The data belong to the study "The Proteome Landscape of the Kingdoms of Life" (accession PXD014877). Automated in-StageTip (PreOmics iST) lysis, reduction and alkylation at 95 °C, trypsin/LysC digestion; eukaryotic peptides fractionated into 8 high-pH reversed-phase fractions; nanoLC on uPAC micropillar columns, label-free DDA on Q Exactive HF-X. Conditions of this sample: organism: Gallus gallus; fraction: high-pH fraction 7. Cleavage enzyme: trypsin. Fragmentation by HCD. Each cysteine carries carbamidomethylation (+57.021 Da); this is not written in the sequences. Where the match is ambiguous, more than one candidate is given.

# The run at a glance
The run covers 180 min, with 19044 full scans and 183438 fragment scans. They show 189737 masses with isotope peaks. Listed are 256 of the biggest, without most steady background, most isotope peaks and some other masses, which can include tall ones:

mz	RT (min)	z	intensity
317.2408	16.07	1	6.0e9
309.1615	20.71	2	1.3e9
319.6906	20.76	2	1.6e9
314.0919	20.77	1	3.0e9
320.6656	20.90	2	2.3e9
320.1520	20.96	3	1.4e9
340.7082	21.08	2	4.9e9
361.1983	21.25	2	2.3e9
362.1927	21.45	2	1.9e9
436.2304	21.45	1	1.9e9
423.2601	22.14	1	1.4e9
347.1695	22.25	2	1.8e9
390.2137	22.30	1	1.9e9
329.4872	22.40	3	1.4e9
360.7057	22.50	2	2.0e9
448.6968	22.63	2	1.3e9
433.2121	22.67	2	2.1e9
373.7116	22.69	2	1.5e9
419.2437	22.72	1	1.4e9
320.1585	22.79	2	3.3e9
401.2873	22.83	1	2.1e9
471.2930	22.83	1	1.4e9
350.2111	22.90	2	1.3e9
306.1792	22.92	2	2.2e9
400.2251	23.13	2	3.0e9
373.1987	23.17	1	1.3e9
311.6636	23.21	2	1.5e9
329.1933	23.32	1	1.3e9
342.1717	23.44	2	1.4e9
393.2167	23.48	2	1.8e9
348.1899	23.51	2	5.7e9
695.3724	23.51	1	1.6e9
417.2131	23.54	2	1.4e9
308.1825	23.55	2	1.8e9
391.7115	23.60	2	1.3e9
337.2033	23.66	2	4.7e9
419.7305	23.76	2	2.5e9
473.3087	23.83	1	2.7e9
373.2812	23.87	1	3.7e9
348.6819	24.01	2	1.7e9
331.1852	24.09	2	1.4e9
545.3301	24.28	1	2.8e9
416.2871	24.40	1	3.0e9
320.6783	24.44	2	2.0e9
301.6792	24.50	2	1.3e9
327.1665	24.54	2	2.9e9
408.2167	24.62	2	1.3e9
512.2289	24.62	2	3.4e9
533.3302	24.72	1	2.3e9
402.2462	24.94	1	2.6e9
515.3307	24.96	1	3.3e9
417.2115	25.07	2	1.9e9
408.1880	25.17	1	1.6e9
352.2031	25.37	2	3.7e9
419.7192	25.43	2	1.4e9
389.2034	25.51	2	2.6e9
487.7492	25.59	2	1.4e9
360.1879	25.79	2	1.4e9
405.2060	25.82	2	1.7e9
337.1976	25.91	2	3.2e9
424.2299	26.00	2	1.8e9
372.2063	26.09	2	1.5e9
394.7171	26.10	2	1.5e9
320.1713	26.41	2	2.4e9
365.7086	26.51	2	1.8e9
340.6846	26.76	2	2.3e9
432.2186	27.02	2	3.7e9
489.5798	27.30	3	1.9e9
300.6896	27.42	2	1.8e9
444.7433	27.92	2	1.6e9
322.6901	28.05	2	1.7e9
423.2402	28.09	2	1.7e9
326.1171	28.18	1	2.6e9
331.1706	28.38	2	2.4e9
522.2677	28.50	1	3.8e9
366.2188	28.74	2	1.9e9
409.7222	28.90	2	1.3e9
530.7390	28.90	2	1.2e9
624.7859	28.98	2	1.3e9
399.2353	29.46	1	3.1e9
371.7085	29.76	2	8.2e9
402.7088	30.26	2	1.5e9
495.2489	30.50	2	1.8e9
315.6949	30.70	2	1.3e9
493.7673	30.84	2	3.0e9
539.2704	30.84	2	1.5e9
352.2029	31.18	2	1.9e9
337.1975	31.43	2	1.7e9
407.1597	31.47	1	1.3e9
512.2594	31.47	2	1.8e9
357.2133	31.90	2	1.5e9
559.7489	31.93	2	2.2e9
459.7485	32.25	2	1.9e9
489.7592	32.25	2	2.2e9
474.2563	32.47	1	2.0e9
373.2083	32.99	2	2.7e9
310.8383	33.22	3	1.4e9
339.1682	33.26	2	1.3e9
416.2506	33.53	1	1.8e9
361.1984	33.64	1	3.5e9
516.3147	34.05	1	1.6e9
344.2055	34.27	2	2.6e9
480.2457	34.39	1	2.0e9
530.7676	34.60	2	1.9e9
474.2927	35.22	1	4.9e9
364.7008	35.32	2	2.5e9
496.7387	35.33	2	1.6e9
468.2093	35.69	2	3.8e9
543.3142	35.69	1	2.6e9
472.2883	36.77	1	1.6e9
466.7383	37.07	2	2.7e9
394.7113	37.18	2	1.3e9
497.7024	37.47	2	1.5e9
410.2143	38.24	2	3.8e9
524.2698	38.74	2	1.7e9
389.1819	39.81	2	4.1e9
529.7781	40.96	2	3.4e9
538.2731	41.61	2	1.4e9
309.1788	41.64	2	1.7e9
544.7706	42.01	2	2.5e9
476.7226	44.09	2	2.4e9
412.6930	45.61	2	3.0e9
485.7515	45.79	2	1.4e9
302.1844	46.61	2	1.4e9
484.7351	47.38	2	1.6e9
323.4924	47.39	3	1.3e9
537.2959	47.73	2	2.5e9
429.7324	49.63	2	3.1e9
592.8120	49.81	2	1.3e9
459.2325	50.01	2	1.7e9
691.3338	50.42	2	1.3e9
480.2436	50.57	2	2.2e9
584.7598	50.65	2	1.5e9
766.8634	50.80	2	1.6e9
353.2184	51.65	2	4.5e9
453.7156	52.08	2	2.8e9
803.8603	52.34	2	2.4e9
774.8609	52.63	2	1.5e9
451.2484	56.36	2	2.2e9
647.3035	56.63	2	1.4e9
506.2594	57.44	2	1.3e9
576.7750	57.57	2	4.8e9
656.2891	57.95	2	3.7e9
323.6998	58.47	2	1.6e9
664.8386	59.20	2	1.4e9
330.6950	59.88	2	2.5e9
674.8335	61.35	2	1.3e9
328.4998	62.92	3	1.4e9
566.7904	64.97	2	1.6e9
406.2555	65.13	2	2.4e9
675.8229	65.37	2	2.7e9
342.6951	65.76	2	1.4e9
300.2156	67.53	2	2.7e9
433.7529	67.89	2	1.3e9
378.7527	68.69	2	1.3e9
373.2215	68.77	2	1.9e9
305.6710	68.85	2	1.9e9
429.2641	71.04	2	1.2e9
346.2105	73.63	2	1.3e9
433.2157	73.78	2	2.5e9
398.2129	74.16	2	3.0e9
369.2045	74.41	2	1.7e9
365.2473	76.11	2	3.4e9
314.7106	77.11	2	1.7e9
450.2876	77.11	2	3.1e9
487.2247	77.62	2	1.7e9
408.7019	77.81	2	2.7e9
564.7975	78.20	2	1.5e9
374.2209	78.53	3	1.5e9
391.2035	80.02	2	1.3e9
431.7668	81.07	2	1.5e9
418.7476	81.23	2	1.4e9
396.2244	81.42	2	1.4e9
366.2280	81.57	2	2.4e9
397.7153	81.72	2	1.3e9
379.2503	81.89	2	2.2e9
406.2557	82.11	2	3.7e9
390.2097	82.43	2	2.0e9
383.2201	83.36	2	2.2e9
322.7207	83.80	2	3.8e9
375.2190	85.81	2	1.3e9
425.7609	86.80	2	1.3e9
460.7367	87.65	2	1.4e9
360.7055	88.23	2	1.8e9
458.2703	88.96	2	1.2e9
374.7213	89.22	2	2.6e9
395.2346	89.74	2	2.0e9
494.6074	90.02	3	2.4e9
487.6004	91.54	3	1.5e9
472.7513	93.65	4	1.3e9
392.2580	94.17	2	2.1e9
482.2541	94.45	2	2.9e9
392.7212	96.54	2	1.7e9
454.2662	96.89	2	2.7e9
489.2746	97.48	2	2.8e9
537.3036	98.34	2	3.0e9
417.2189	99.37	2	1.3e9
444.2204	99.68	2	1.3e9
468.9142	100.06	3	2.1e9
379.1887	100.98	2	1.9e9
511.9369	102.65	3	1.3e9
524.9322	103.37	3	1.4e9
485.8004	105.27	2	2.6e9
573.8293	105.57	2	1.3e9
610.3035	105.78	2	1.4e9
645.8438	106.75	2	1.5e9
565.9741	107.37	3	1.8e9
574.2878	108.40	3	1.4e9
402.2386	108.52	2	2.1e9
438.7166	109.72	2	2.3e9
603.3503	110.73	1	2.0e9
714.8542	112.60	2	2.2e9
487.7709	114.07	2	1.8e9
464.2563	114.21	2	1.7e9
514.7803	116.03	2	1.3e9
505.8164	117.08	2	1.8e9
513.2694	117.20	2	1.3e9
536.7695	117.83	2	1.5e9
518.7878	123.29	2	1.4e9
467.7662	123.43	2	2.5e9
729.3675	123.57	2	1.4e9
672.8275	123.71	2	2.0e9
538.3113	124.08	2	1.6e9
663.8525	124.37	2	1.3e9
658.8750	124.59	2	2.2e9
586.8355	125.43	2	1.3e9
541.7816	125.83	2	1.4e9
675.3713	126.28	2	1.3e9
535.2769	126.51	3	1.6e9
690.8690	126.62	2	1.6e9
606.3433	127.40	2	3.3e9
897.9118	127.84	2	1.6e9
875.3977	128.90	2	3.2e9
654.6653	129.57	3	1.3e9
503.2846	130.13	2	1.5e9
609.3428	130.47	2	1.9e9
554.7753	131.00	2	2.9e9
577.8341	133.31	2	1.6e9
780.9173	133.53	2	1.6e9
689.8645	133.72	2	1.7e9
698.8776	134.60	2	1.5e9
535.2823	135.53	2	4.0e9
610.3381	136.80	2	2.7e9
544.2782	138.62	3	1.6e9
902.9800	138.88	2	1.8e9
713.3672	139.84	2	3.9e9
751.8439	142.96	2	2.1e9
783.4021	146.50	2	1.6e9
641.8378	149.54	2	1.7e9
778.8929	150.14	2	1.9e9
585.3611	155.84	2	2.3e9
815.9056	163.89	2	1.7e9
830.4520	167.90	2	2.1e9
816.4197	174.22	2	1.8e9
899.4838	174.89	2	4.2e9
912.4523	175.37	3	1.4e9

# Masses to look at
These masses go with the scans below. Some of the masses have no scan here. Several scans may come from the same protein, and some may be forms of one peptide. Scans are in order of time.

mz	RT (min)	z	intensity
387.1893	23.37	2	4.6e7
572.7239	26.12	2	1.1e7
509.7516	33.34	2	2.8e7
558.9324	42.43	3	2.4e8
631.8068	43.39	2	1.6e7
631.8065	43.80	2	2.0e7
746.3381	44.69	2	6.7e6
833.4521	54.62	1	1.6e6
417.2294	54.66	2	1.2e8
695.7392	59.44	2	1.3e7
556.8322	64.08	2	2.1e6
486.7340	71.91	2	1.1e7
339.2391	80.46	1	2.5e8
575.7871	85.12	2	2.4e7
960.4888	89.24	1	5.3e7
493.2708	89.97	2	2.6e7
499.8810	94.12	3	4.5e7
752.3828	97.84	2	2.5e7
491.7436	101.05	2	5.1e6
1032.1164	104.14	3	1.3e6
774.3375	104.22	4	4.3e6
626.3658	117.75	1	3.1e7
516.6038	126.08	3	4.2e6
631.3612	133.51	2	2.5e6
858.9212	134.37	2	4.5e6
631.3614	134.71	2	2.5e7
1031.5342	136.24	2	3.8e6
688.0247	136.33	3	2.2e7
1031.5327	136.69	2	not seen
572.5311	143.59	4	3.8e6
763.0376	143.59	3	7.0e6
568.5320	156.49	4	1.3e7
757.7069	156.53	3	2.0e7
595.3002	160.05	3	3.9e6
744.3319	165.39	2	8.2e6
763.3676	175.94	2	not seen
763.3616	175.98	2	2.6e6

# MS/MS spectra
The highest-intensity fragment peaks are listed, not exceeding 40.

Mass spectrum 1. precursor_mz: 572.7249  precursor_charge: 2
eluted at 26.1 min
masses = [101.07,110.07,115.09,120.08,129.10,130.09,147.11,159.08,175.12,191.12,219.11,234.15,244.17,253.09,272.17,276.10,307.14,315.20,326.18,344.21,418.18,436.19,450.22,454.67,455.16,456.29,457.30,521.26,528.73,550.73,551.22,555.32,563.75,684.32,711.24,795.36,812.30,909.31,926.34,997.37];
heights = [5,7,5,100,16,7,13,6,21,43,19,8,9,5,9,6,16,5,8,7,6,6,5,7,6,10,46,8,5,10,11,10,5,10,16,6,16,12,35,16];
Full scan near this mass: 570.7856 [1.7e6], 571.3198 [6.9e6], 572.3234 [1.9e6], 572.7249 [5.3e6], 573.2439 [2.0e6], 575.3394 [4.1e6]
Explained peaks:
immonium F 120.08
a2 191.12
y7 926.34
b2 219.11
y8 997.37
y2 307.14
y5 711.24
y1-H2O 129.10
y1 147.11
y7-NH3 909.31
y4 551.22
y7-H2O++ 454.67
y1-NH3 130.09
y3 436.19
y3-H2O 418.18
y7-NH3++ 455.16
Interpretation: FANTCDECK (confidence 99%)
From: Four and a half LIM domains protein 3 (FHL3, A0A8V0YPE1)

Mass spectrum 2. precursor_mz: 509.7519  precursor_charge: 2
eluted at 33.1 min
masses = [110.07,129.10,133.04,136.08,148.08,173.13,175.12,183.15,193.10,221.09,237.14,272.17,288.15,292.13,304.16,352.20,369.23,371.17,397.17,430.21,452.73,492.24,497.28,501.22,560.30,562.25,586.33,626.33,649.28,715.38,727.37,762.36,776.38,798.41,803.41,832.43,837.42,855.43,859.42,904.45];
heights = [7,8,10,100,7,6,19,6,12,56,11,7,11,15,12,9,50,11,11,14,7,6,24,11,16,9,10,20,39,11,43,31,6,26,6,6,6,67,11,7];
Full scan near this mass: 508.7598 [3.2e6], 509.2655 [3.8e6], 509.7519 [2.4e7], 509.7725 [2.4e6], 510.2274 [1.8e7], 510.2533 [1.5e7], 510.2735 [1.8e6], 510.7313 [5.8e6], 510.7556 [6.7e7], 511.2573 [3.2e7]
Explained peaks:
y8-H2O 855.43
y1 175.12
y6 715.38
y5 586.33
y2 272.17
Interpretation: SGSAESLNPR picked at isotope +1 (confidence 60%)
From: Conserved oligomeric Golgi complex subunit 3 (COG3, F1NXB9), if the peptide is right

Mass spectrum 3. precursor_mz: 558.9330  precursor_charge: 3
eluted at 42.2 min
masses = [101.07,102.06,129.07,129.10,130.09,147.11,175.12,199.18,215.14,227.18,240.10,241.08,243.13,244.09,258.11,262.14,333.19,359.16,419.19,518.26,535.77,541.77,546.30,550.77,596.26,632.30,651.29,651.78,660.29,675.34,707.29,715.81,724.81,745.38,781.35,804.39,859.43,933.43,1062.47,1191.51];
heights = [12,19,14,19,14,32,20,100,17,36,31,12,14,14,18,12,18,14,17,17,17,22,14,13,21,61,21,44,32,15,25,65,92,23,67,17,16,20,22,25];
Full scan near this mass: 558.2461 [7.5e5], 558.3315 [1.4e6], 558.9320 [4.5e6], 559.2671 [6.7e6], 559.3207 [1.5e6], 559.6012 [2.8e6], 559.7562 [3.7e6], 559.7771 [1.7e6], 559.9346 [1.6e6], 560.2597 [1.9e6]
Explained peaks:
y12++ 781.35
y10-NH3++ 651.78
y10++ 660.29
y10-H2O++ 651.29
y1 175.12
immonium E 102.06
a2 215.14
y4 518.26
b2 243.13
Interpretation: LELWEDEELEVDR (confidence 60%)
From: Ubiquitin carboxyl-terminal hydrolase CYLD isoform X1 (cyld, A0ACD6B6V2, Danio rerio), if the peptide is right

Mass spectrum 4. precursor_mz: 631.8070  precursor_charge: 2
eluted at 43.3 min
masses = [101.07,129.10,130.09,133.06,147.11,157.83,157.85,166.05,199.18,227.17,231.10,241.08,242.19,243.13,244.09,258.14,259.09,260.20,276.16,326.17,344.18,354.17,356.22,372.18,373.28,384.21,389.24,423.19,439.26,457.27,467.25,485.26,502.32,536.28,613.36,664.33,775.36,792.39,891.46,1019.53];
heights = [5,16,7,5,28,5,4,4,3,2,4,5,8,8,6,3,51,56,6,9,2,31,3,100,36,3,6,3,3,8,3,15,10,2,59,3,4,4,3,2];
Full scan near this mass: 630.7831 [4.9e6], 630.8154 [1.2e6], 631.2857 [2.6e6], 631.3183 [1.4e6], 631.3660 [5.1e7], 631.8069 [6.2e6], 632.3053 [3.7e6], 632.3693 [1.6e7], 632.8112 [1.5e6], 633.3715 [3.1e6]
Explained peaks:
y1 147.11
y1-H2O 129.10
y1-NH3 130.09
b2 244.09
y2 276.16
immonium Q 101.07
y6 792.39
y6-NH3 775.36
y2-H2O 258.14
y7 891.46
y5 664.33
y3 423.19
y4 536.28
y8 1019.53
Interpretation: DQQVQQLM[Oxidation]EK (confidence 90%)
From: GTPase IMAP family member 5 (A0A4Y5RD35)

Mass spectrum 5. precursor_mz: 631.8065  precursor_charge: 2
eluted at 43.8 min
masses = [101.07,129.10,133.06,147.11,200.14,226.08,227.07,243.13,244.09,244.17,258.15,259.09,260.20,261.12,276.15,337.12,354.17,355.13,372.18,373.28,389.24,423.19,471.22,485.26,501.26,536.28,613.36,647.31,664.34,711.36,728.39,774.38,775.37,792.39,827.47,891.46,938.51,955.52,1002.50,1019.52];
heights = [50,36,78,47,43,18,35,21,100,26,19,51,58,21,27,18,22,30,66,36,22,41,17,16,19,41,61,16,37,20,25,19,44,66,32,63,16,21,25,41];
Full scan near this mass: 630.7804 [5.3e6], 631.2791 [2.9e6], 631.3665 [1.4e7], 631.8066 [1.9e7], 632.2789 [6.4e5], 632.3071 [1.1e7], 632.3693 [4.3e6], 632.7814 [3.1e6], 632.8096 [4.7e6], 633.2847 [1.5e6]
The same precursor as scan 4. The peaks in common include that scan's y1, y2, y3, y4, y5, y6, y7 and y8.
Explained peaks:
b2 244.09
y6 792.39
y7 891.46
immonium Q 101.07
y1 147.11
y6-NH3 775.37
y3 423.19
y8 1019.52
y4 536.28
y5 664.34
y1-H2O 129.10
b2-NH3 227.07
y7-CH4SO 827.47
b3-NH3 355.13
y2 276.15
y8-NH3 1002.50
y6-CH4SO 728.39
y8-CH4SO 955.52
y2-H2O 258.15
y8-H2O++ 501.26
y6-H2O 774.38
b2-H2O 226.08
b4 471.22
y5-NH3 647.31
Interpretation: DQQVQQLM[Oxidation]EK (confidence 99%)
From: GTPase IMAP family member 5 (A0A4Y5RD35)

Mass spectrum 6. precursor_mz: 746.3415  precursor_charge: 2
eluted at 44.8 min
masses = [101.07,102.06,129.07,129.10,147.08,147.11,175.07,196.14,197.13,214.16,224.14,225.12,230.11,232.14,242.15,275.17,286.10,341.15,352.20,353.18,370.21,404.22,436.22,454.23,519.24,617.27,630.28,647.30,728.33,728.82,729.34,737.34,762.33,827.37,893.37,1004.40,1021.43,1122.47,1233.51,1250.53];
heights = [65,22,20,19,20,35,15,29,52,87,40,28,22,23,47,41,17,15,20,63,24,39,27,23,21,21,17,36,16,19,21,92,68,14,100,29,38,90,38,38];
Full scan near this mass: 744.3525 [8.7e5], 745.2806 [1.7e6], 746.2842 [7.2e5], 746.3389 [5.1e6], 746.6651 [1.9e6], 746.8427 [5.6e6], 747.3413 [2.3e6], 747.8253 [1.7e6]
Explained peaks:
y8 893.37
precursor-H2O++ 737.34
y10 1122.47
a2 214.16
y7 762.33
a1 101.07
b3-NH3 353.18
b2 242.15
y3 275.17
b2-H2O 224.14
y4 404.22
y9 1021.43
y11 1250.53
y11-NH3 1233.51
y6 647.30
y1 147.11
y9-NH3 1004.40
b2-NH3 225.12
b3 370.21
b4-NH3 454.23
immonium E 102.06
int(QT) 230.11
y5 519.24
b3-H2O 352.20
int(GA) 129.07
y1-H2O 129.10
y6-NH3 630.28
b7-H2O 827.37
Interpretation: QLQTQMDQDEGAK (confidence 99%)
From: Conserved oligomeric Golgi complex subunit 3 (COG3, F1NXB9)

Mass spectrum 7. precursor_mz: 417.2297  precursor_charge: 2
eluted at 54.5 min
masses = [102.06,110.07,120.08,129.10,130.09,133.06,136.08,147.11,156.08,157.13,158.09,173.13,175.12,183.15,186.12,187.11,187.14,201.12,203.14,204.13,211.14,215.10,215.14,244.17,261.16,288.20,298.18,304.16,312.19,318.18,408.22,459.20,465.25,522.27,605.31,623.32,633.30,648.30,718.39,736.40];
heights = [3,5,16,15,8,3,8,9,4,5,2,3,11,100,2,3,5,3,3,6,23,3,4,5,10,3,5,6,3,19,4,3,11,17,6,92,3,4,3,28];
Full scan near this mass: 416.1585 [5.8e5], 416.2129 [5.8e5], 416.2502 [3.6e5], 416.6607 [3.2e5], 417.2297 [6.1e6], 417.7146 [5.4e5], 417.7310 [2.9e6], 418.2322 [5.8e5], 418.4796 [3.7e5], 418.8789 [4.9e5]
Explained peaks:
a2 183.15
y7 623.32
y8 736.40
b2 211.14
y4 318.18
y6 522.27
immonium F 120.08
y1-H2O 129.10
y5 465.25
y3 261.16
y1 147.11
y1-NH3 130.09
y2 204.13
y7-H2O 605.31
int(IT-CO) 187.14
precursor-H2O++ 408.22
int(IT) 215.14
y8-H2O 718.39
y2-NH3 187.11
b3 312.19
y2-H2O 186.12
Interpretation: PITGFGGGK (confidence 99%)
From: Four and a half LIM domains protein 3 (FHL3, A0A8V0YPE1)

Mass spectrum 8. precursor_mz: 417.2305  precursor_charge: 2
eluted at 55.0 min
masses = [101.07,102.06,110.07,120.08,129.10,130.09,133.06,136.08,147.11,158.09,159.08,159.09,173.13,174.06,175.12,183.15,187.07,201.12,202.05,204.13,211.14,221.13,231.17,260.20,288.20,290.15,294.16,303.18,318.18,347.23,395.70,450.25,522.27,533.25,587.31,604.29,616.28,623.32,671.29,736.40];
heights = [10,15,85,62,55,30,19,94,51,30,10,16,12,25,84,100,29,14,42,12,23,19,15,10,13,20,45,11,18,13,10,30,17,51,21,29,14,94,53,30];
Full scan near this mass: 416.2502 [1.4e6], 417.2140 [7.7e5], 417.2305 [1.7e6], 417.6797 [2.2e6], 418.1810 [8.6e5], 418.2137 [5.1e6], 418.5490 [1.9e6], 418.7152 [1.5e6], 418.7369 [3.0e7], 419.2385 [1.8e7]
The same precursor as scan 7. Recurring here: scan 7's b2, y1, y2, y4, y6, y7 and y8.
Explained peaks:
a2 183.15
y7 623.32
immonium F 120.08
y1-H2O 129.10
y1 147.11
y8 736.40
y1-NH3 130.09
b2 211.14
y4 318.18
y6 522.27
y2 204.13
Interpretation: PITGFGGGK (confidence 99%)
From: Four and a half LIM domains protein 3 (FHL3, A0A8V0YPE1)

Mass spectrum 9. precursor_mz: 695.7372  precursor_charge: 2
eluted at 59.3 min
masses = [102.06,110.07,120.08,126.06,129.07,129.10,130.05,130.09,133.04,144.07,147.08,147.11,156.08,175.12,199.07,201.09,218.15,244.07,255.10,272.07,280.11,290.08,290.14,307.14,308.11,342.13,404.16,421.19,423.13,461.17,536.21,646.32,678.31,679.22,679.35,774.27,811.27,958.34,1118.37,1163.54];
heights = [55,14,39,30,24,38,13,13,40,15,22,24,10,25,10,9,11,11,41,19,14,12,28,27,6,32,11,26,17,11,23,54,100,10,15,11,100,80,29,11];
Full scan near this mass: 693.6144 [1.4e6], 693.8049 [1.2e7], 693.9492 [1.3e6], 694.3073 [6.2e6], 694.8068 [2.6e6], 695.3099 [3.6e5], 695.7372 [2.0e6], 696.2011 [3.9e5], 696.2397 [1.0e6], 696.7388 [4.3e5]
Explained peaks:
y6 811.27
y7 958.34
immonium E 102.06
b2-H2O 255.10
immonium C(cam) 133.04
immonium F 120.08
y1-H2O 129.10
y8 1118.37
y2 307.14
y3 421.19
y1 147.11
y4 536.21
int(EC-H2O) 272.07
int(CFD) 423.13
b1 144.07
int(CF-CO) 280.11
y1-NH3 130.09
int(EC) 290.08
y3-NH3 404.16
y5-NH3 679.22
int(CF) 308.11
Interpretation: [Acetyl]-TECFDCDNCK (confidence 99%)
From: Four and a half LIM domains protein 3 (FHL3, A0A8V0YPE1)

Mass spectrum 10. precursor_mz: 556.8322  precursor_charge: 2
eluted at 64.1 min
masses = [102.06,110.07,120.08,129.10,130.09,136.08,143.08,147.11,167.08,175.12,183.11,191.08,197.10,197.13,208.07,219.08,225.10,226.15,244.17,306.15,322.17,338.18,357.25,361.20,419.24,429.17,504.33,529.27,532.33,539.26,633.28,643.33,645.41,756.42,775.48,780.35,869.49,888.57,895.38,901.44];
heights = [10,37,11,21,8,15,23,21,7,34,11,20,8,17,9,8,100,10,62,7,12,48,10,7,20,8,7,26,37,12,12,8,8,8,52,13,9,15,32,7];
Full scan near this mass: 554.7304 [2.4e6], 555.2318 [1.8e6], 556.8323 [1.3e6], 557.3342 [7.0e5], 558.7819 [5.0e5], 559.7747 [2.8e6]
Explained peaks:
b2 225.10
y2 244.17
y7 775.48
b3 338.18
int(PAHIL) 532.33
immonium H 110.07
y1-H2O 129.10
y1 147.11
int(HLPA) 419.24
y8 888.57
b6++ 322.17
y2-H2O 226.15
y3 357.25
b6 643.33
a2 197.10
b7 756.42
y1-NH3 130.09
int(PAH) 306.15
Interpretation: SHLPAHILPK (confidence 90%)
From: Sulfotransferase (SULT1B, A0A8V0XP18)

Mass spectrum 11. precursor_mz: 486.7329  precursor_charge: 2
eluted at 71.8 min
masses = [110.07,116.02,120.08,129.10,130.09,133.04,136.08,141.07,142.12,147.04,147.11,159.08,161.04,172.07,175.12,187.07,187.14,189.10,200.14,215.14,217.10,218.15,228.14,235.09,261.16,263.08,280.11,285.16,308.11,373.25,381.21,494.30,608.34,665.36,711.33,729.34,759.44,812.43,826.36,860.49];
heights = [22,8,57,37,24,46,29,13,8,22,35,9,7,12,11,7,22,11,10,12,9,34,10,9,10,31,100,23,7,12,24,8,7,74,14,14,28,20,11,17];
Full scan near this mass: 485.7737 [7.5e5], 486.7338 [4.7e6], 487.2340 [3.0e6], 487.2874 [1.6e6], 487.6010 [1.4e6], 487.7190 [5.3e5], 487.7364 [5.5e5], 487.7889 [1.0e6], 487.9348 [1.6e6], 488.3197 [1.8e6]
Explained peaks:
a2 280.11
y6 665.36
immonium F 120.08
a1 133.04
y1-H2O 129.10
y1 147.11
y2 218.15
immonium Y 136.08
y1-NH3 130.09
y3 381.21
int(GNL) 285.16
y7 812.43
int(GN) 172.07
b7 826.36
y2-H2O 200.14
int(NL) 228.14
y4 494.30
b2 308.11
y5 608.34
Interpretation: CFGNLYAK (confidence 99%)
From: Four and a half LIM domains protein 3 (FHL3, A0A8V0YPE1)

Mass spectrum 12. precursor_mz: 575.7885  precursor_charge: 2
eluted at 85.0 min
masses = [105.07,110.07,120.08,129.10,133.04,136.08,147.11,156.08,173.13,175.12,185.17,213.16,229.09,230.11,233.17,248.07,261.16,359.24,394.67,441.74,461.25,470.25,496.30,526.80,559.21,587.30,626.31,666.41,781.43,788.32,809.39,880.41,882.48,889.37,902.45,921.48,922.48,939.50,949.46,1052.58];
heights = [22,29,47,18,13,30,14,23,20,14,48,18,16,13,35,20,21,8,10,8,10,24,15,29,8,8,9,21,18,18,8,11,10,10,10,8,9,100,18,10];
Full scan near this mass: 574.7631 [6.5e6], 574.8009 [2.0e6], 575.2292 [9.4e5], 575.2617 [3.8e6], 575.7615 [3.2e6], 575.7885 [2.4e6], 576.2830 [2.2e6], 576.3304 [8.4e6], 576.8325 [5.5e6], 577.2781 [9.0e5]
Explained peaks:
immonium F 120.08
y1-H2O 129.10
b2 229.09
y1 147.11
y7 922.48
y6 809.39
Interpretation: NNIQQMFQK (confidence 90%)
From: Conserved oligomeric Golgi complex subunit 3 (COG3, F1NXB9)
Likely interfering peptide: VLGTDGLHALR (2+, m/z 576.33): y1 175.12, b2 213.16, y3 359.24, y4 496.30, y6 666.41, y7 781.43, y8 882.48, y9 939.50, y10 1052.58

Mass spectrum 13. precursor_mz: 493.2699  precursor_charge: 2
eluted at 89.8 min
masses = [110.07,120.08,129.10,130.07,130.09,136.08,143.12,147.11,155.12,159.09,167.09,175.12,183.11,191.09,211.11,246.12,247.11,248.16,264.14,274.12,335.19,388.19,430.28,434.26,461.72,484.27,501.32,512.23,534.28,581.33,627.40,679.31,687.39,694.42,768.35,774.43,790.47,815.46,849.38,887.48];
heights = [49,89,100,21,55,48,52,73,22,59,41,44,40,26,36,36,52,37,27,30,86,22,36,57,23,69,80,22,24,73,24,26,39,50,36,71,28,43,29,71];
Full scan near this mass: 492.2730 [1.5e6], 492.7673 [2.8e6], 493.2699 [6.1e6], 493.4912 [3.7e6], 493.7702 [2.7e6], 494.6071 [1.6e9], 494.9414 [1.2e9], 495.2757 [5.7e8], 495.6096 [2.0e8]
Explained peaks:
y1-H2O 129.10
immonium F 120.08
y3 335.19
y5 581.33
y1 147.11
precursor-H2O++ 484.27
y4 434.26
y1-NH3 130.09
y6 694.42
immonium Y 136.08
y2 248.16
b2-H2O 274.12
a2 264.14
b4-H2O 534.28
b3-NH3 388.19
Interpretation: QYLFVSTK (confidence 99%)
From: Conserved oligomeric Golgi complex subunit 3 (COG3, F1NXB9)

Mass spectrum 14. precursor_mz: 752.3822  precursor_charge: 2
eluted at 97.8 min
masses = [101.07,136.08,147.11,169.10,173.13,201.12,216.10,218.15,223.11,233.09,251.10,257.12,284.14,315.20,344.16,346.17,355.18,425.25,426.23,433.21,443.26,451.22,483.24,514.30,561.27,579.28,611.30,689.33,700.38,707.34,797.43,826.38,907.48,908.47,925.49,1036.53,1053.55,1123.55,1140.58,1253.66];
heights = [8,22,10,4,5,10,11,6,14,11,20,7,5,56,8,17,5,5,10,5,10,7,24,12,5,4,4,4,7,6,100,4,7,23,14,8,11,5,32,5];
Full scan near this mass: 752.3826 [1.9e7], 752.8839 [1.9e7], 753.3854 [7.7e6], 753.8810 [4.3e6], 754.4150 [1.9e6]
Explained peaks:
y7 797.43
y3 315.20
y10 1140.58
int(QPWA) 483.24
y8-NH3 908.47
immonium Y 136.08
b2 251.10
b3-H2O 346.17
y8 925.49
a2 223.11
y5 514.30
b2-H2O 233.09
y9 1053.55
int(SQ) 216.10
y2-NH3 201.12
y4-NH3 426.23
y1 147.11
y4 443.26
y9-NH3 1036.53
int(SQQ) 344.16
immonium Q 101.07
y6 700.38
int(QQ) 257.12
b4 451.22
y2 218.15
b6 707.34
y4-H2O 425.25
b4-H2O 433.21
int(PWA) 355.18
y11 1253.66
int(PW) 284.14
y10-NH3 1123.55
b5-H2O 561.27
b6-H2O 689.33
int(PA) 169.10
b5 579.28
Interpretation: YSLSQQPWAQPAK (confidence 99%)
From: Conserved oligomeric Golgi complex subunit 3 (COG3, F1NXB9)

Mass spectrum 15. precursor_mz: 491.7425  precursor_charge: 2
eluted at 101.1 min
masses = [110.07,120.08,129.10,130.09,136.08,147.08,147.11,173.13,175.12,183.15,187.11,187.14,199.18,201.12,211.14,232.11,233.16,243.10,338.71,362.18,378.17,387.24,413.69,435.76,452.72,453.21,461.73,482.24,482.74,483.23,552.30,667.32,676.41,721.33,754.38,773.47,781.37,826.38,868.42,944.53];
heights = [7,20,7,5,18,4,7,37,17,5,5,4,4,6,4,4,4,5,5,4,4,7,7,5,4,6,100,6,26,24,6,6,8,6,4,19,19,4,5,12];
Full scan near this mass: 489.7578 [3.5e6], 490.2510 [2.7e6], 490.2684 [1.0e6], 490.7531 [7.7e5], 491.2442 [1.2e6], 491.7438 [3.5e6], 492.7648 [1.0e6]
Explained peaks: no assignments
Interpretation: no confident match

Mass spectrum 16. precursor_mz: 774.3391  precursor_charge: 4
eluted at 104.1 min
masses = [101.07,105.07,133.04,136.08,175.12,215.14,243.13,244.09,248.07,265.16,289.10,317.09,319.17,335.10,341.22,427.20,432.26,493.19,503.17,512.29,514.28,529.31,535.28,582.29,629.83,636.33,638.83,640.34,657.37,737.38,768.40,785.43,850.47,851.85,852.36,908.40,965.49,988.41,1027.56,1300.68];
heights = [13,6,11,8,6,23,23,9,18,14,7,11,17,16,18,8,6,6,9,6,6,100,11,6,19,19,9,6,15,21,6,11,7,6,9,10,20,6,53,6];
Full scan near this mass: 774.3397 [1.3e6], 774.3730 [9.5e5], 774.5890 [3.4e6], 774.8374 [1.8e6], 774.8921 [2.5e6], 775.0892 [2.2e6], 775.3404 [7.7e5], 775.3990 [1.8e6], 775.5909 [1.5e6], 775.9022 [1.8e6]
Explained peaks:
y5 529.31
a2 215.14
b2 243.13
int(CS) 248.07
y3 319.17
int(CSS) 335.10
y6 657.37
y5++ 265.16
immonium Q 101.07
immonium C(cam) 133.04
y7 785.43
int(CSS-H2O) 317.09
b14++ 908.40
b13++ isotope 852.36
immonium Y 136.08
int(CQ) 289.10
y4 432.26
y1 175.12
b15++ 988.41
b13++ 851.85
y6-NH3 640.34
y7-NH3 768.40
y5-NH3 512.29
Interpretation: LEYNGQTWHEHCFICSSCQQPIGSR (confidence 90%)
From: Four and a half LIM domains protein 3 (FHL3, A0A8V0YPE1)

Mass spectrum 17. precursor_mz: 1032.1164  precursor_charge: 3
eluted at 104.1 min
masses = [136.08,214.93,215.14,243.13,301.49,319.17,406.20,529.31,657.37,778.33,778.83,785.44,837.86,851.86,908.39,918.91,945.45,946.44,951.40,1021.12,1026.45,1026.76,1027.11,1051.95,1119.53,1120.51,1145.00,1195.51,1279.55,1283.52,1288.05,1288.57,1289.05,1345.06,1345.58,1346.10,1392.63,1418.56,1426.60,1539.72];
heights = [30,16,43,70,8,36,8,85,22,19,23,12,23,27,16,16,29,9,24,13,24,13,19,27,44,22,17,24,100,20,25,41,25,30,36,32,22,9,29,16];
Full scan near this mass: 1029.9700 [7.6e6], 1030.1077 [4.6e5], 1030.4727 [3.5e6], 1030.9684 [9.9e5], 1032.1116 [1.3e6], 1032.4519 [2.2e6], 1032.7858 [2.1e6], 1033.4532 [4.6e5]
The same neutral mass as scan 16, at another charge and at about the same time. Recurring here: scan 16's b2, b13++, b14++, y3, y5, y6 and y7.
Explained peaks:
y11 1279.55
y5 529.31
b2 243.13
y10 1119.53
a2 215.14
y3 319.17
immonium Y 136.08
y22++ 1345.06
y8 945.45
y23++ 1426.60
b13++ 851.86
y17++ 1051.95
y21++ 1288.05
precursor-NH3+++ 1026.45
y19++ 1195.51
y23+++ 951.40
b12++ isotope 778.83
y6 657.37
y12 1392.63
b20++ 1283.52
b12++ 778.33
y18++ 1145.00
b14++ 908.39
y15++ 918.91
y13 1539.72
y7 785.44
b3 406.20
Interpretation: LEYNGQTWHEHCFICSSCQQPIGSR (confidence 99%)
From: Four and a half LIM domains protein 3 (FHL3, A0A8V0YPE1)

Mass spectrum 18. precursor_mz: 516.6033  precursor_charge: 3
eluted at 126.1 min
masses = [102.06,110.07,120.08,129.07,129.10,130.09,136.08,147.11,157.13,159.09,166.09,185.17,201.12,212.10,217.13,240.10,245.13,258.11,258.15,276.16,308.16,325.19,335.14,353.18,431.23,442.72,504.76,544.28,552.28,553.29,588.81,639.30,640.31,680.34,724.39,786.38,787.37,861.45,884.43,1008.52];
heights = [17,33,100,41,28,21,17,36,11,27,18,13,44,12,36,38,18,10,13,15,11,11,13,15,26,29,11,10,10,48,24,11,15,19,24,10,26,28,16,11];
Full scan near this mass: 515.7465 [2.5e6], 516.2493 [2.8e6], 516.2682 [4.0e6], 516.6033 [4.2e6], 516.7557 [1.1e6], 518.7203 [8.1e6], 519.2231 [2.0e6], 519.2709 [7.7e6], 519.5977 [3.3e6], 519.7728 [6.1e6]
Explained peaks:
immonium F 120.08
y9++ 553.29
b2-H2O 240.10
int(PF-CO) 217.13
y1 147.11
immonium H 110.07
y1-H2O 129.10
y7 861.45
y7++ 431.23
y10++ 588.81
y6 724.39
y1-NH3 130.09
int(PF) 245.13
a1 102.06
b3-H2O 353.18
y8 1008.52
y8++ 504.76
y9-H2O++ 544.28
b2 258.11
Interpretation: EQIAPFHTDFTIK picked at isotope +1 (confidence 99%)
From: Conserved oligomeric Golgi complex subunit 3 (COG3, F1NXB9)

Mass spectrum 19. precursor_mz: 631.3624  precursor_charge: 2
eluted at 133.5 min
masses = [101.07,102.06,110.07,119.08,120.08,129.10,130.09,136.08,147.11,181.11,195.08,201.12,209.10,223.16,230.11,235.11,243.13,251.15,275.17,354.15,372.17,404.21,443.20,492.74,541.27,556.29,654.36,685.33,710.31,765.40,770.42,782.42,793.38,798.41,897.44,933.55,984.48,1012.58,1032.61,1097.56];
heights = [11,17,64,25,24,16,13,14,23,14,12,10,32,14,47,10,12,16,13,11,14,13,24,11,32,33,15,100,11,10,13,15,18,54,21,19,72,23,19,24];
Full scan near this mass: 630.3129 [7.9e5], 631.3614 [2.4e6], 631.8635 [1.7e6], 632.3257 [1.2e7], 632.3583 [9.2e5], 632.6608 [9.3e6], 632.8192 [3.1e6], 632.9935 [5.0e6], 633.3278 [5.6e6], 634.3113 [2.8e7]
Explained peaks:
b2 230.11
immonium F 120.08
y1 147.11
y8 933.55
y9 1032.61
y1-H2O 129.10
y1-NH3 130.09
immonium Q 101.07
Interpretation: TQVDGQLFLIK (confidence 90%)
From: Conserved oligomeric Golgi complex subunit 3 (COG3, F1NXB9)

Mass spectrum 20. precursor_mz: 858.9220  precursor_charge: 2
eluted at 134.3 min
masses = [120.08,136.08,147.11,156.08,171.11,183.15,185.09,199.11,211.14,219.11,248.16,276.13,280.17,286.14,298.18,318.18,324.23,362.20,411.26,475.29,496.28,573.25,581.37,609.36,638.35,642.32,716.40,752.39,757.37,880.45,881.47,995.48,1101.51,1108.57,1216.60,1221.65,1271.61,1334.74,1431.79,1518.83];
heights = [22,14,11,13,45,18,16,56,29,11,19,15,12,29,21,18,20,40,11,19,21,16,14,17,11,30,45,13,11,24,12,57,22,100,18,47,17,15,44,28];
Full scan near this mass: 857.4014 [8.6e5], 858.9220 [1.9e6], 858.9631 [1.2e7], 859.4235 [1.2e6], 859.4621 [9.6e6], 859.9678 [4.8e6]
Explained peaks:
b2 171.11
y10 1101.51
immonium F 120.08
b3 318.18
y12 1271.61
y5 573.25
y1 156.08
y7 757.37
Interpretation: AVFQGLSQEALSACVH (confidence 90%)
From: Conserved oligomeric Golgi complex subunit 3 (COG3, F1NXB9)

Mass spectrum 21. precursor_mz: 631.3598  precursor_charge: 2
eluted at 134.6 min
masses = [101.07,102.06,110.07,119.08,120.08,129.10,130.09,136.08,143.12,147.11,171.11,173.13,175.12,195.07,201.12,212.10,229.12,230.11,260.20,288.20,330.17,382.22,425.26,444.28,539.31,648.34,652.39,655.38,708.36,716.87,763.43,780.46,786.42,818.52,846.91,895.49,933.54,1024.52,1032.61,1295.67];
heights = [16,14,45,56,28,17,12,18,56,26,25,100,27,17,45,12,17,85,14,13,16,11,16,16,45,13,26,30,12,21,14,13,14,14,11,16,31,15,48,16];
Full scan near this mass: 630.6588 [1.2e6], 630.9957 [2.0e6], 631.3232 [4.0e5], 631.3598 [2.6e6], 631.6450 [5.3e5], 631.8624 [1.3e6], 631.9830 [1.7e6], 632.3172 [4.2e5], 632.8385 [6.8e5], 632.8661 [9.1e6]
Same precursor as scan 19. The peaks in common include scan 19's b2, y1, y8 and y9.
Explained peaks:
b2 230.11
y9 1032.61
y8 933.54
immonium F 120.08
y1 147.11
y1-H2O 129.10
immonium Q 101.07
y2 260.20
y7 818.52
b2-H2O 212.10
y1-NH3 130.09
Interpretation: TQVDGQLFLIK (confidence 99%)
From: Conserved oligomeric Golgi complex subunit 3 (COG3, F1NXB9)

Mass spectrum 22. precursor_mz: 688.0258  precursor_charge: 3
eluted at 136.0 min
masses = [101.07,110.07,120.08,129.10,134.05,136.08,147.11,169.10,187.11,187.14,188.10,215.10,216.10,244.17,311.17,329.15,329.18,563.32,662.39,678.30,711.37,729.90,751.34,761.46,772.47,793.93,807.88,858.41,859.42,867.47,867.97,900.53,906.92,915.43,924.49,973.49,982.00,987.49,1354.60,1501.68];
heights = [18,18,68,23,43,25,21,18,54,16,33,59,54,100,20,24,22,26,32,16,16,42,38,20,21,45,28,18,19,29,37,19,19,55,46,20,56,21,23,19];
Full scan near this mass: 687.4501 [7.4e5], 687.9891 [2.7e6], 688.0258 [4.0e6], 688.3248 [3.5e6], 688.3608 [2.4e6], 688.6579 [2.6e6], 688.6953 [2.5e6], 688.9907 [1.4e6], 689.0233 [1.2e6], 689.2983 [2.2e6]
Explained peaks:
y2 244.17
immonium F 120.08
b2 215.10
y17++ 982.00
int(QS) 216.10
a2 187.11
y16++ 924.49
y14++ 793.93
y13++ 729.90
y15++ isotope 867.97
int(QS-CO) 188.10
y6 662.39
y15++ 867.47
y5 563.32
b3 329.15
y1-H2O 129.10
y1 147.11
y17-NH3++ 973.49
y7 761.46
immonium Q 101.07
Interpretation: VDNFQSRPEDIVVATFPK (confidence 99%)
From: Sulfotransferase (SULT1B, A0A8V0XP18)

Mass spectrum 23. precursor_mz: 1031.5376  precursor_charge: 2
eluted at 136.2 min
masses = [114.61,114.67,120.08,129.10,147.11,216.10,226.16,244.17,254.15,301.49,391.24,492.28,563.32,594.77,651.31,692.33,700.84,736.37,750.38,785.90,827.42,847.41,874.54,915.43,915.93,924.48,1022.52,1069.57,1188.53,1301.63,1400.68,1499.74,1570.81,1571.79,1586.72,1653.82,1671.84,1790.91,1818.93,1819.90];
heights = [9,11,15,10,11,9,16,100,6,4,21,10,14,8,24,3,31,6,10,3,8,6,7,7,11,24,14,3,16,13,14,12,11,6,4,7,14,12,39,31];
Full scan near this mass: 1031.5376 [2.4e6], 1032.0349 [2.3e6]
The same neutral mass as scan 22, in a different charge state and at about the same time. Recurring here: that scan's y1, y2, y5 and y16++.
Explained peaks:
y2 244.17
b16 1818.93
b12++ 700.84
y16++ 924.48
b11++ 651.31
y3 391.24
b10 1188.53
y2-H2O 226.16
immonium F 120.08
b15 1671.84
b12 1400.68
precursor-H2O++ 1022.52
y5 563.32
b11 1301.63
b13 1499.74
a16 1790.91
b14 1570.81
y1 147.11
y1-H2O 129.10
y4 492.28
b13++ 750.38
int(QS) 216.10
b15-H2O++ 827.42
b10++ 594.77
y8 874.54
b15-H2O 1653.82
b7 847.41
b14++ 785.90
b12-NH3++ 692.33
Interpretation: VDNFQSRPEDIVVATFPK (confidence 99%)
From: Sulfotransferase (SULT1B, A0A8V0XP18)

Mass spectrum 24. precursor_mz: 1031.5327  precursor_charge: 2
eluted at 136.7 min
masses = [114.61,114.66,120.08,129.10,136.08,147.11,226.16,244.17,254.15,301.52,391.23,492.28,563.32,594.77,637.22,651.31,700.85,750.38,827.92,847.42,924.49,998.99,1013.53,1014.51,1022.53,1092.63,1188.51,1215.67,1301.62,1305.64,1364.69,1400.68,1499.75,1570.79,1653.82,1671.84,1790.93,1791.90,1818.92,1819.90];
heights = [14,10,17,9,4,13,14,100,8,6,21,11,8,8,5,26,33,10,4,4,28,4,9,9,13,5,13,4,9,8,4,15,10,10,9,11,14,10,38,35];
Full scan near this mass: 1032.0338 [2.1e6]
The same neutral mass as scan 22, at another charge. Recurring here: that scan's y1, y2, y5 and y16++.
Explained peaks:
y2 244.17
b16 1818.92
b12++ 700.85
y16++ 924.49
b11++ 651.31
y3 391.23
immonium F 120.08
b12 1400.68
y2-H2O 226.16
b10 1188.51
precursor-H2O++ 1022.53
y1 147.11
b15 1671.84
y4 492.28
b13 1499.75
b13++ 750.38
b14 1570.79
y1-H2O 129.10
b11 1301.62
b15-H2O 1653.82
b10++ 594.77
y5 563.32
b7 847.42
b15-NH3++ 827.92
y11 1215.67
Interpretation: VDNFQSRPEDIVVATFPK (confidence 99%)
From: Sulfotransferase (SULT1B, A0A8V0XP18)

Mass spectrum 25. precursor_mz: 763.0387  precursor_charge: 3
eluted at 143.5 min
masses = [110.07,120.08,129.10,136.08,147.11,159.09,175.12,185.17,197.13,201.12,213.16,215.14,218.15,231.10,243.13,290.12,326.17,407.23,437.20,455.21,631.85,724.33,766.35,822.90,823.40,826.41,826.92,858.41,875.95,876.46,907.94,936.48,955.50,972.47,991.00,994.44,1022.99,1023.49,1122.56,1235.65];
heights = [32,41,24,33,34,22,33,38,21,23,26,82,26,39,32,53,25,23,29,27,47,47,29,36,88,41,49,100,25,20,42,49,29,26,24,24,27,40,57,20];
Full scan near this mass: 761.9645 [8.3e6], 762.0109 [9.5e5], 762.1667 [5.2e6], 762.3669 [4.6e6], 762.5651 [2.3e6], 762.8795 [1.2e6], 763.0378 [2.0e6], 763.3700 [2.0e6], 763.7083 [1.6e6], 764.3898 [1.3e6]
Explained peaks:
y15++ 858.41
a2 215.14
y15-CH4SO++ isotope 826.92
y16++ 907.94
y15-CH4SO++ 826.41
immonium F 120.08
y18++ isotope 1023.49
y14++ 822.90
y1 175.12
immonium H 110.07
b2 243.13
y13++ 766.35
b4-H2O 455.21
y18++ 1022.99
y17++ 972.47
y16-CH4SO++ 875.95
b3-H2O 326.17
y18-CH4SO++ 991.00
y8 994.44
Interpretation: ELTEVALDTIAHHTSFEAM[Oxidation]R (confidence 90%)
From: Sulfotransferase (SULT1B, A0A8V0XP18)

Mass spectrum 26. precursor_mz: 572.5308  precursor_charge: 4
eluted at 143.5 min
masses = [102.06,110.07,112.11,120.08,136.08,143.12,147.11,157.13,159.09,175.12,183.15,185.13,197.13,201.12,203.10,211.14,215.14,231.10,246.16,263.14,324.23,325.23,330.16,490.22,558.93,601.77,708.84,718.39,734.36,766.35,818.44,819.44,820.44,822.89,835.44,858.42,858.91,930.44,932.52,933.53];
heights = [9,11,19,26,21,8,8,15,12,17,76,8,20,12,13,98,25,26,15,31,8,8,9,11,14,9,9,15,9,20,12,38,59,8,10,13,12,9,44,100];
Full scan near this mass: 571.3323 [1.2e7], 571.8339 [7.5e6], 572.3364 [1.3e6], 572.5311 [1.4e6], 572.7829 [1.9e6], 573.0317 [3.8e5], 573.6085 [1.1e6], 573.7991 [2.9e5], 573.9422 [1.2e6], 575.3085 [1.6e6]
Same neutral mass as scan 25, at another charge and at about the same time. The peaks in common include scan 25's y1, y13++, y14++ and y15++.
Explained peaks:
immonium F 120.08
a2 215.14
y13++ 766.35
y1 175.12
y15++ 858.42
immonium H 110.07
y12++ 708.84
y10++ 601.77
y13-CH4SO++ 734.36
y8-CH4SO 930.44
a1 102.06
y14++ 822.89
Interpretation: ELTEVALDTIAHHTSFEAM[Oxidation]R (confidence 90%)
From: Sulfotransferase (SULT1B, A0A8V0XP18)

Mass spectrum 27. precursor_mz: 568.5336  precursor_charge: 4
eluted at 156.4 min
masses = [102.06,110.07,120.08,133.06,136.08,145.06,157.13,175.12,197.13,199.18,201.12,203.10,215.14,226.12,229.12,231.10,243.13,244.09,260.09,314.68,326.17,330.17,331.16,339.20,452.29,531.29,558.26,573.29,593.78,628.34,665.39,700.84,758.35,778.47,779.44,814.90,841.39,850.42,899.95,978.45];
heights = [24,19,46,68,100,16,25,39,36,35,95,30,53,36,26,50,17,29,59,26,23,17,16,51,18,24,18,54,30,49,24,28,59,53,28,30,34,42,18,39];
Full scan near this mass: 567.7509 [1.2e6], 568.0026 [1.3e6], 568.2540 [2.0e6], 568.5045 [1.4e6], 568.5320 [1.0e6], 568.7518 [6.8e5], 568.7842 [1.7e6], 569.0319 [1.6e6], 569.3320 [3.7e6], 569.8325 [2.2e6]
Compared with scan 26, this peptide measures about 15.99 Da lighter. Recurring here: scan 26's y1. Shifted by that mass, divided by the ion's charge: that scan's y10++ to 593.78, y12++ to 700.84, y13++ to 758.35, y14++ to 814.90, y15++ to 850.42.
Explained peaks:
y13++ 758.35
a2 215.14
immonium F 120.08
y15++ 850.42
y1 175.12
y8 978.45
y7 841.39
y14++ 814.90
y10++ 593.78
y12++ 700.84
a1 102.06
b3-H2O 326.17
immonium H 110.07
y9++ 558.26
y16++ 899.95
int(TEV) 330.17
b2 243.13
Interpretation: ELTEVALDTIAHHTSFEAMR (confidence 99%)
From: Sulfotransferase (SULT1B, A0A8V0XP18)

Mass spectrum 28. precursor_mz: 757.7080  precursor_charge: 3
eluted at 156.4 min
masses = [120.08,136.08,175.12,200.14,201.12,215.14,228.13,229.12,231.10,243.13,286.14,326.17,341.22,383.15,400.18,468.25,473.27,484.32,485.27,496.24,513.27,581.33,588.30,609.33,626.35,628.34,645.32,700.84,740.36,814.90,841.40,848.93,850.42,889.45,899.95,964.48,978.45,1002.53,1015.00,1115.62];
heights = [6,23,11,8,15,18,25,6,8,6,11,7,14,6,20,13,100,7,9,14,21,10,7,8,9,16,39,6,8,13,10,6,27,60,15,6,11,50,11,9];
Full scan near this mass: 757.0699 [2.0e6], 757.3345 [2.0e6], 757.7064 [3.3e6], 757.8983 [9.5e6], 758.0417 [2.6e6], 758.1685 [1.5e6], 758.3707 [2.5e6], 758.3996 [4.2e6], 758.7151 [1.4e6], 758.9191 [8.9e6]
Same neutral mass as scan 27, at another charge and at about the same time. Recurring here: that scan's b2, y1, y8, y12++, y14++, y15++ and y16++.
Explained peaks:
y15++ 850.42
a2 215.14
y16++ 899.95
y14++ 814.90
y1 175.12
y18++ 1015.00
y8 978.45
b3-H2O 326.17
b2 243.13
y17++ 964.48
y12++ 700.84
immonium F 120.08
Interpretation: ELTEVALDTIAHHTSFEAMR (confidence 90%)
From: Sulfotransferase (SULT1B, A0A8V0XP18)
Likely interfering peptide: GDINLLMLGDPGTAK (2+, m/z 757.90): b3 286.14, b4 400.18, y5 473.27, b5 513.27, y6 588.30, b6 626.35, y7 645.32, y9 889.45, y10 1002.53

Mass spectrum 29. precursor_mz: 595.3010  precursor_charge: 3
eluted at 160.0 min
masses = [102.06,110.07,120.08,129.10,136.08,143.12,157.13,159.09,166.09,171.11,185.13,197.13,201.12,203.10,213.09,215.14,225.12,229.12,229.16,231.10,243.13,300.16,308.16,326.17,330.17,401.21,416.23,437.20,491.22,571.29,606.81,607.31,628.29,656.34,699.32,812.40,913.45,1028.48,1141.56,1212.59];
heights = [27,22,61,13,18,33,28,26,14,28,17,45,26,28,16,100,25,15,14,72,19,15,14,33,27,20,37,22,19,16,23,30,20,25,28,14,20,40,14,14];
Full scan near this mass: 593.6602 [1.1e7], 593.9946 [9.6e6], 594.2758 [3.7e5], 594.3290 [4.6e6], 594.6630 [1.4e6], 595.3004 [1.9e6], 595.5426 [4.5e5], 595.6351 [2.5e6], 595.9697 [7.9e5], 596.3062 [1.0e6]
Against scan 28, this peptide measures about 487.22 Da lighter. Recurring here: scan 28's b2. Shifted by that mass, divided by the ion's charge: scan 28's y8 to 491.22 (y4 here), y14++ to 571.29 (y10++ here), y15++ to 606.81 (y11++ here), y16++ to 656.34 (y12++ here).
Explained peaks:
a2 215.14
int(TE) 231.10
immonium F 120.08
y9 1028.48
int(VA-CO) 143.12
b3-H2O 326.17
y11++ isotope 607.31
int(AL-CO) 157.13
y6 699.32
int(VA) 171.11
int(TE-CO) 203.10
int(TEV) 330.17
a1 102.06
int(EV-CO) 201.12
y12++ 656.34
b2-H2O 225.12
y11++ 606.81
immonium H 110.07
int(TEVA) 401.21
y5 628.29
y8 913.45
y4 491.22
b2 243.13
int(AL) 185.13
int(TE-H2O) 213.09
y10++ 571.29
int(EVA) 300.16
int(EV) 229.12
y7 812.40
y11 1212.59
y10 1141.56
y1 166.09
Interpretation: ELTEVALDTIAHHTSF (confidence 99%)
From: Sulfotransferase (SULT1B, A0A8V0XP18)

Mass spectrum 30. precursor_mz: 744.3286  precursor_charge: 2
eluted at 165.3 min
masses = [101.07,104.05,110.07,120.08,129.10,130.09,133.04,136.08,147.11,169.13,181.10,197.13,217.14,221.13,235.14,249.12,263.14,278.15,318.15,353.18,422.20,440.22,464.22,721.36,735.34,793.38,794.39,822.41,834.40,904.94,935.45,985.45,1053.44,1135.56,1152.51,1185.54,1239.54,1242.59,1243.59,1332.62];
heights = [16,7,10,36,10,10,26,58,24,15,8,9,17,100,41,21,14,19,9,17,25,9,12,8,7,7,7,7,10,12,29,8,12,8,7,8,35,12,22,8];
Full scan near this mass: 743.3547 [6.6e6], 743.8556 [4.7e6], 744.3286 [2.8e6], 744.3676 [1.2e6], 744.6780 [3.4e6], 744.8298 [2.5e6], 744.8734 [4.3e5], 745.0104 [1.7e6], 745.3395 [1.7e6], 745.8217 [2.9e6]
Explained peaks:
a2 221.13
immonium Y 136.08
immonium F 120.08
y10 1239.54
immonium C(cam) 133.04
y1 147.11
b2 249.12
immonium Q 101.07
b4 464.22
y1-H2O 129.10
y1-NH3 130.09
b3-H2O 318.15
y6 794.39
y9 1152.51
precursor-H2O++ 735.34
Interpretation: FTSQDDNPYCIK (confidence 85%)
From: Four and a half LIM domains protein 3 (FHL3, A0A8V0YPE1)

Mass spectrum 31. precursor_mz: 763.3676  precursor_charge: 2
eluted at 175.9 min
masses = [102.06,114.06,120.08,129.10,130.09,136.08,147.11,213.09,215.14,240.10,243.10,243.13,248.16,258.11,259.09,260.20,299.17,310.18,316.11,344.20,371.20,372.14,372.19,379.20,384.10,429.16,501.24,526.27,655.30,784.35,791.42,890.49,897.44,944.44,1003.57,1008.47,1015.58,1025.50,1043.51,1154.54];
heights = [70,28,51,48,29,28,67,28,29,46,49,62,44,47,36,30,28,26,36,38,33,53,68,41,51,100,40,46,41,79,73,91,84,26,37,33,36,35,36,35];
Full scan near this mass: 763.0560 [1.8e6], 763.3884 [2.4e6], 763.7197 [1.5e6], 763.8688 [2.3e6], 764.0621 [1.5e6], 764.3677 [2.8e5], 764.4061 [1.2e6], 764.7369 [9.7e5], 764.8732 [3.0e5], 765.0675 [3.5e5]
Explained peaks:
y7 897.44
y6 784.35
immonium E 102.06
b3 372.19
y1 147.11
immonium F 120.08
y1-H2O 129.10
y4 526.27
y2 248.16
y3 379.20
b4 501.24
a3 344.20
y9 1154.54
y8 1025.50
y8-NH3 1008.47
int(IEQ) 371.20
y1-NH3 130.09
Interpretation: [Gln->pyro-Glu]-QFIEQLEEFMTK (confidence 99%)
From: Conserved oligomeric Golgi complex subunit 3 (COG3, F1NXB9)

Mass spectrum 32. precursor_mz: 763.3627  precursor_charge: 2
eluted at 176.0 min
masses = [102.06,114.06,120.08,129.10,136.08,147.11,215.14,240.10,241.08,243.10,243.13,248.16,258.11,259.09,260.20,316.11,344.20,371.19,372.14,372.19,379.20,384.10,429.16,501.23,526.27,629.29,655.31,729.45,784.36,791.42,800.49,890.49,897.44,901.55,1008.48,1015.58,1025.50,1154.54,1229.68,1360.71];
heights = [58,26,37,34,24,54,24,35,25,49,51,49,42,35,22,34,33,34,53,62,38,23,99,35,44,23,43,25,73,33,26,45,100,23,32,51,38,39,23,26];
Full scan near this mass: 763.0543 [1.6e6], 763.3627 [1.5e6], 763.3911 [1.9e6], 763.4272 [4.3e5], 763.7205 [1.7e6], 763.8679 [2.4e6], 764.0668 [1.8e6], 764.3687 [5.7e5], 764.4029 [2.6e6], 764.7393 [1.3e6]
The same precursor as scan 31 and at about the same time. Shared peaks include that scan's y1, y2, y3, y4, y6, y7, y8 and y9.
Explained peaks:
y7 897.44
y6 784.36
b3 372.19
immonium E 102.06
y1 147.11
int(IE) 243.13
y2 248.16
y4 526.27
y5 655.31
int(EQ) 258.11
y9 1154.54
y3 379.20
y8 1025.50
immonium F 120.08
int(EQ-H2O) 240.10
b4 501.23
int(IEQ) 371.19
y1-H2O 129.10
a3 344.20
y8-NH3 1008.48
int(IE-CO) 215.14
b5 629.29
Interpretation: [Gln->pyro-Glu]-QFIEQLEEFMTK (confidence 99%)
From: Conserved oligomeric Golgi complex subunit 3 (COG3, F1NXB9)

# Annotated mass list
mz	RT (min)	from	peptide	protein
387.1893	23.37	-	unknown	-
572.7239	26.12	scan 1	FANTCDECK	FHL3
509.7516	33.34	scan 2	SGSAESLNPR picked at isotope +1 (uncertain)	COG3, if the peptide is right
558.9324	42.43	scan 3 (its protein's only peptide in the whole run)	LELWEDEELEVDR (uncertain)	cyld, if the peptide is right (rests on one peptide)
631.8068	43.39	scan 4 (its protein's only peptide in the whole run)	DQQVQQLM[Oxidation]EK	GTPase IMAP family member 5 (A0A4Y5RD35) (rests on one peptide)
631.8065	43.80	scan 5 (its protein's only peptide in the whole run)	DQQVQQLM[Oxidation]EK	GTPase IMAP family member 5 (A0A4Y5RD35) (rests on one peptide)
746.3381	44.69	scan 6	QLQTQMDQDEGAK	COG3
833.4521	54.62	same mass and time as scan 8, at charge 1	PITGFGGGK	FHL3
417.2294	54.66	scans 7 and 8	PITGFGGGK	FHL3
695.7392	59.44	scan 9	[Acetyl]-TECFDCDNCK	FHL3
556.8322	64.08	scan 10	SHLPAHILPK	SULT1B
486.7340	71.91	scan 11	CFGNLYAK	FHL3
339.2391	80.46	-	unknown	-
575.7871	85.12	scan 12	NNIQQMFQK	COG3
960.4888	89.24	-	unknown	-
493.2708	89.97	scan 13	QYLFVSTK	COG3
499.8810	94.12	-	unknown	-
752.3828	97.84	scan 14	YSLSQQPWAQPAK	COG3
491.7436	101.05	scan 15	unknown	-
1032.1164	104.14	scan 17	LEYNGQTWHEHCFICSSCQQPIGSR	FHL3
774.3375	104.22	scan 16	LEYNGQTWHEHCFICSSCQQPIGSR	FHL3
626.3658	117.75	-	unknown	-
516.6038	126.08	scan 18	EQIAPFHTDFTIK picked at isotope +1	COG3
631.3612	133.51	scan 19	TQVDGQLFLIK	COG3
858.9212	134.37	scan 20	AVFQGLSQEALSACVH	COG3
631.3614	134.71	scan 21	TQVDGQLFLIK	COG3
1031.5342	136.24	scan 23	VDNFQSRPEDIVVATFPK	SULT1B
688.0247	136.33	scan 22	VDNFQSRPEDIVVATFPK	SULT1B
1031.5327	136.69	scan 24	VDNFQSRPEDIVVATFPK	SULT1B
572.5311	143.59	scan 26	ELTEVALDTIAHHTSFEAM[Oxidation]R	SULT1B
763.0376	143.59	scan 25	ELTEVALDTIAHHTSFEAM[Oxidation]R	SULT1B
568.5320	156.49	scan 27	ELTEVALDTIAHHTSFEAMR	SULT1B
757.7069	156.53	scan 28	ELTEVALDTIAHHTSFEAMR	SULT1B
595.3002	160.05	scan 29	ELTEVALDTIAHHTSF	SULT1B
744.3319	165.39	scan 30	FTSQDDNPYCIK	FHL3
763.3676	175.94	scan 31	[Gln->pyro-Glu]-QFIEQLEEFMTK	COG3
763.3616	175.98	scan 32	[Gln->pyro-Glu]-QFIEQLEEFMTK	COG3

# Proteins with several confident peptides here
- Scans 1, 7, 8, 9, 11, 16, 17 and 30: 6 peptides of Four and a half LIM domains protein 3 (FHL3, A0A8V0YPE1). These scans cover residues 44-53, 78-86, 157-181, 242-261 and 269-277 of its 321 residues.
- Scans 6, 12, 13, 14, 18, 19, 20, 21, 31 and 32: 8 peptides of Conserved oligomeric Golgi complex subunit 3 (COG3, F1NXB9). These scans cover residues 111-123, 158-165, 572-587, 601-611, 618-630, 704-715, 730-742 and 784-792 of its 825 residues. Scan 2 may belong here too.
- Scans 10, 22, 23, 24, 25, 26, 27, 28 and 29: 4 peptides of Sulfotransferase (SULT1B, A0A8V0XP18). These scans cover residues 31-48, 108-117 and 215-234 of its 296 residues.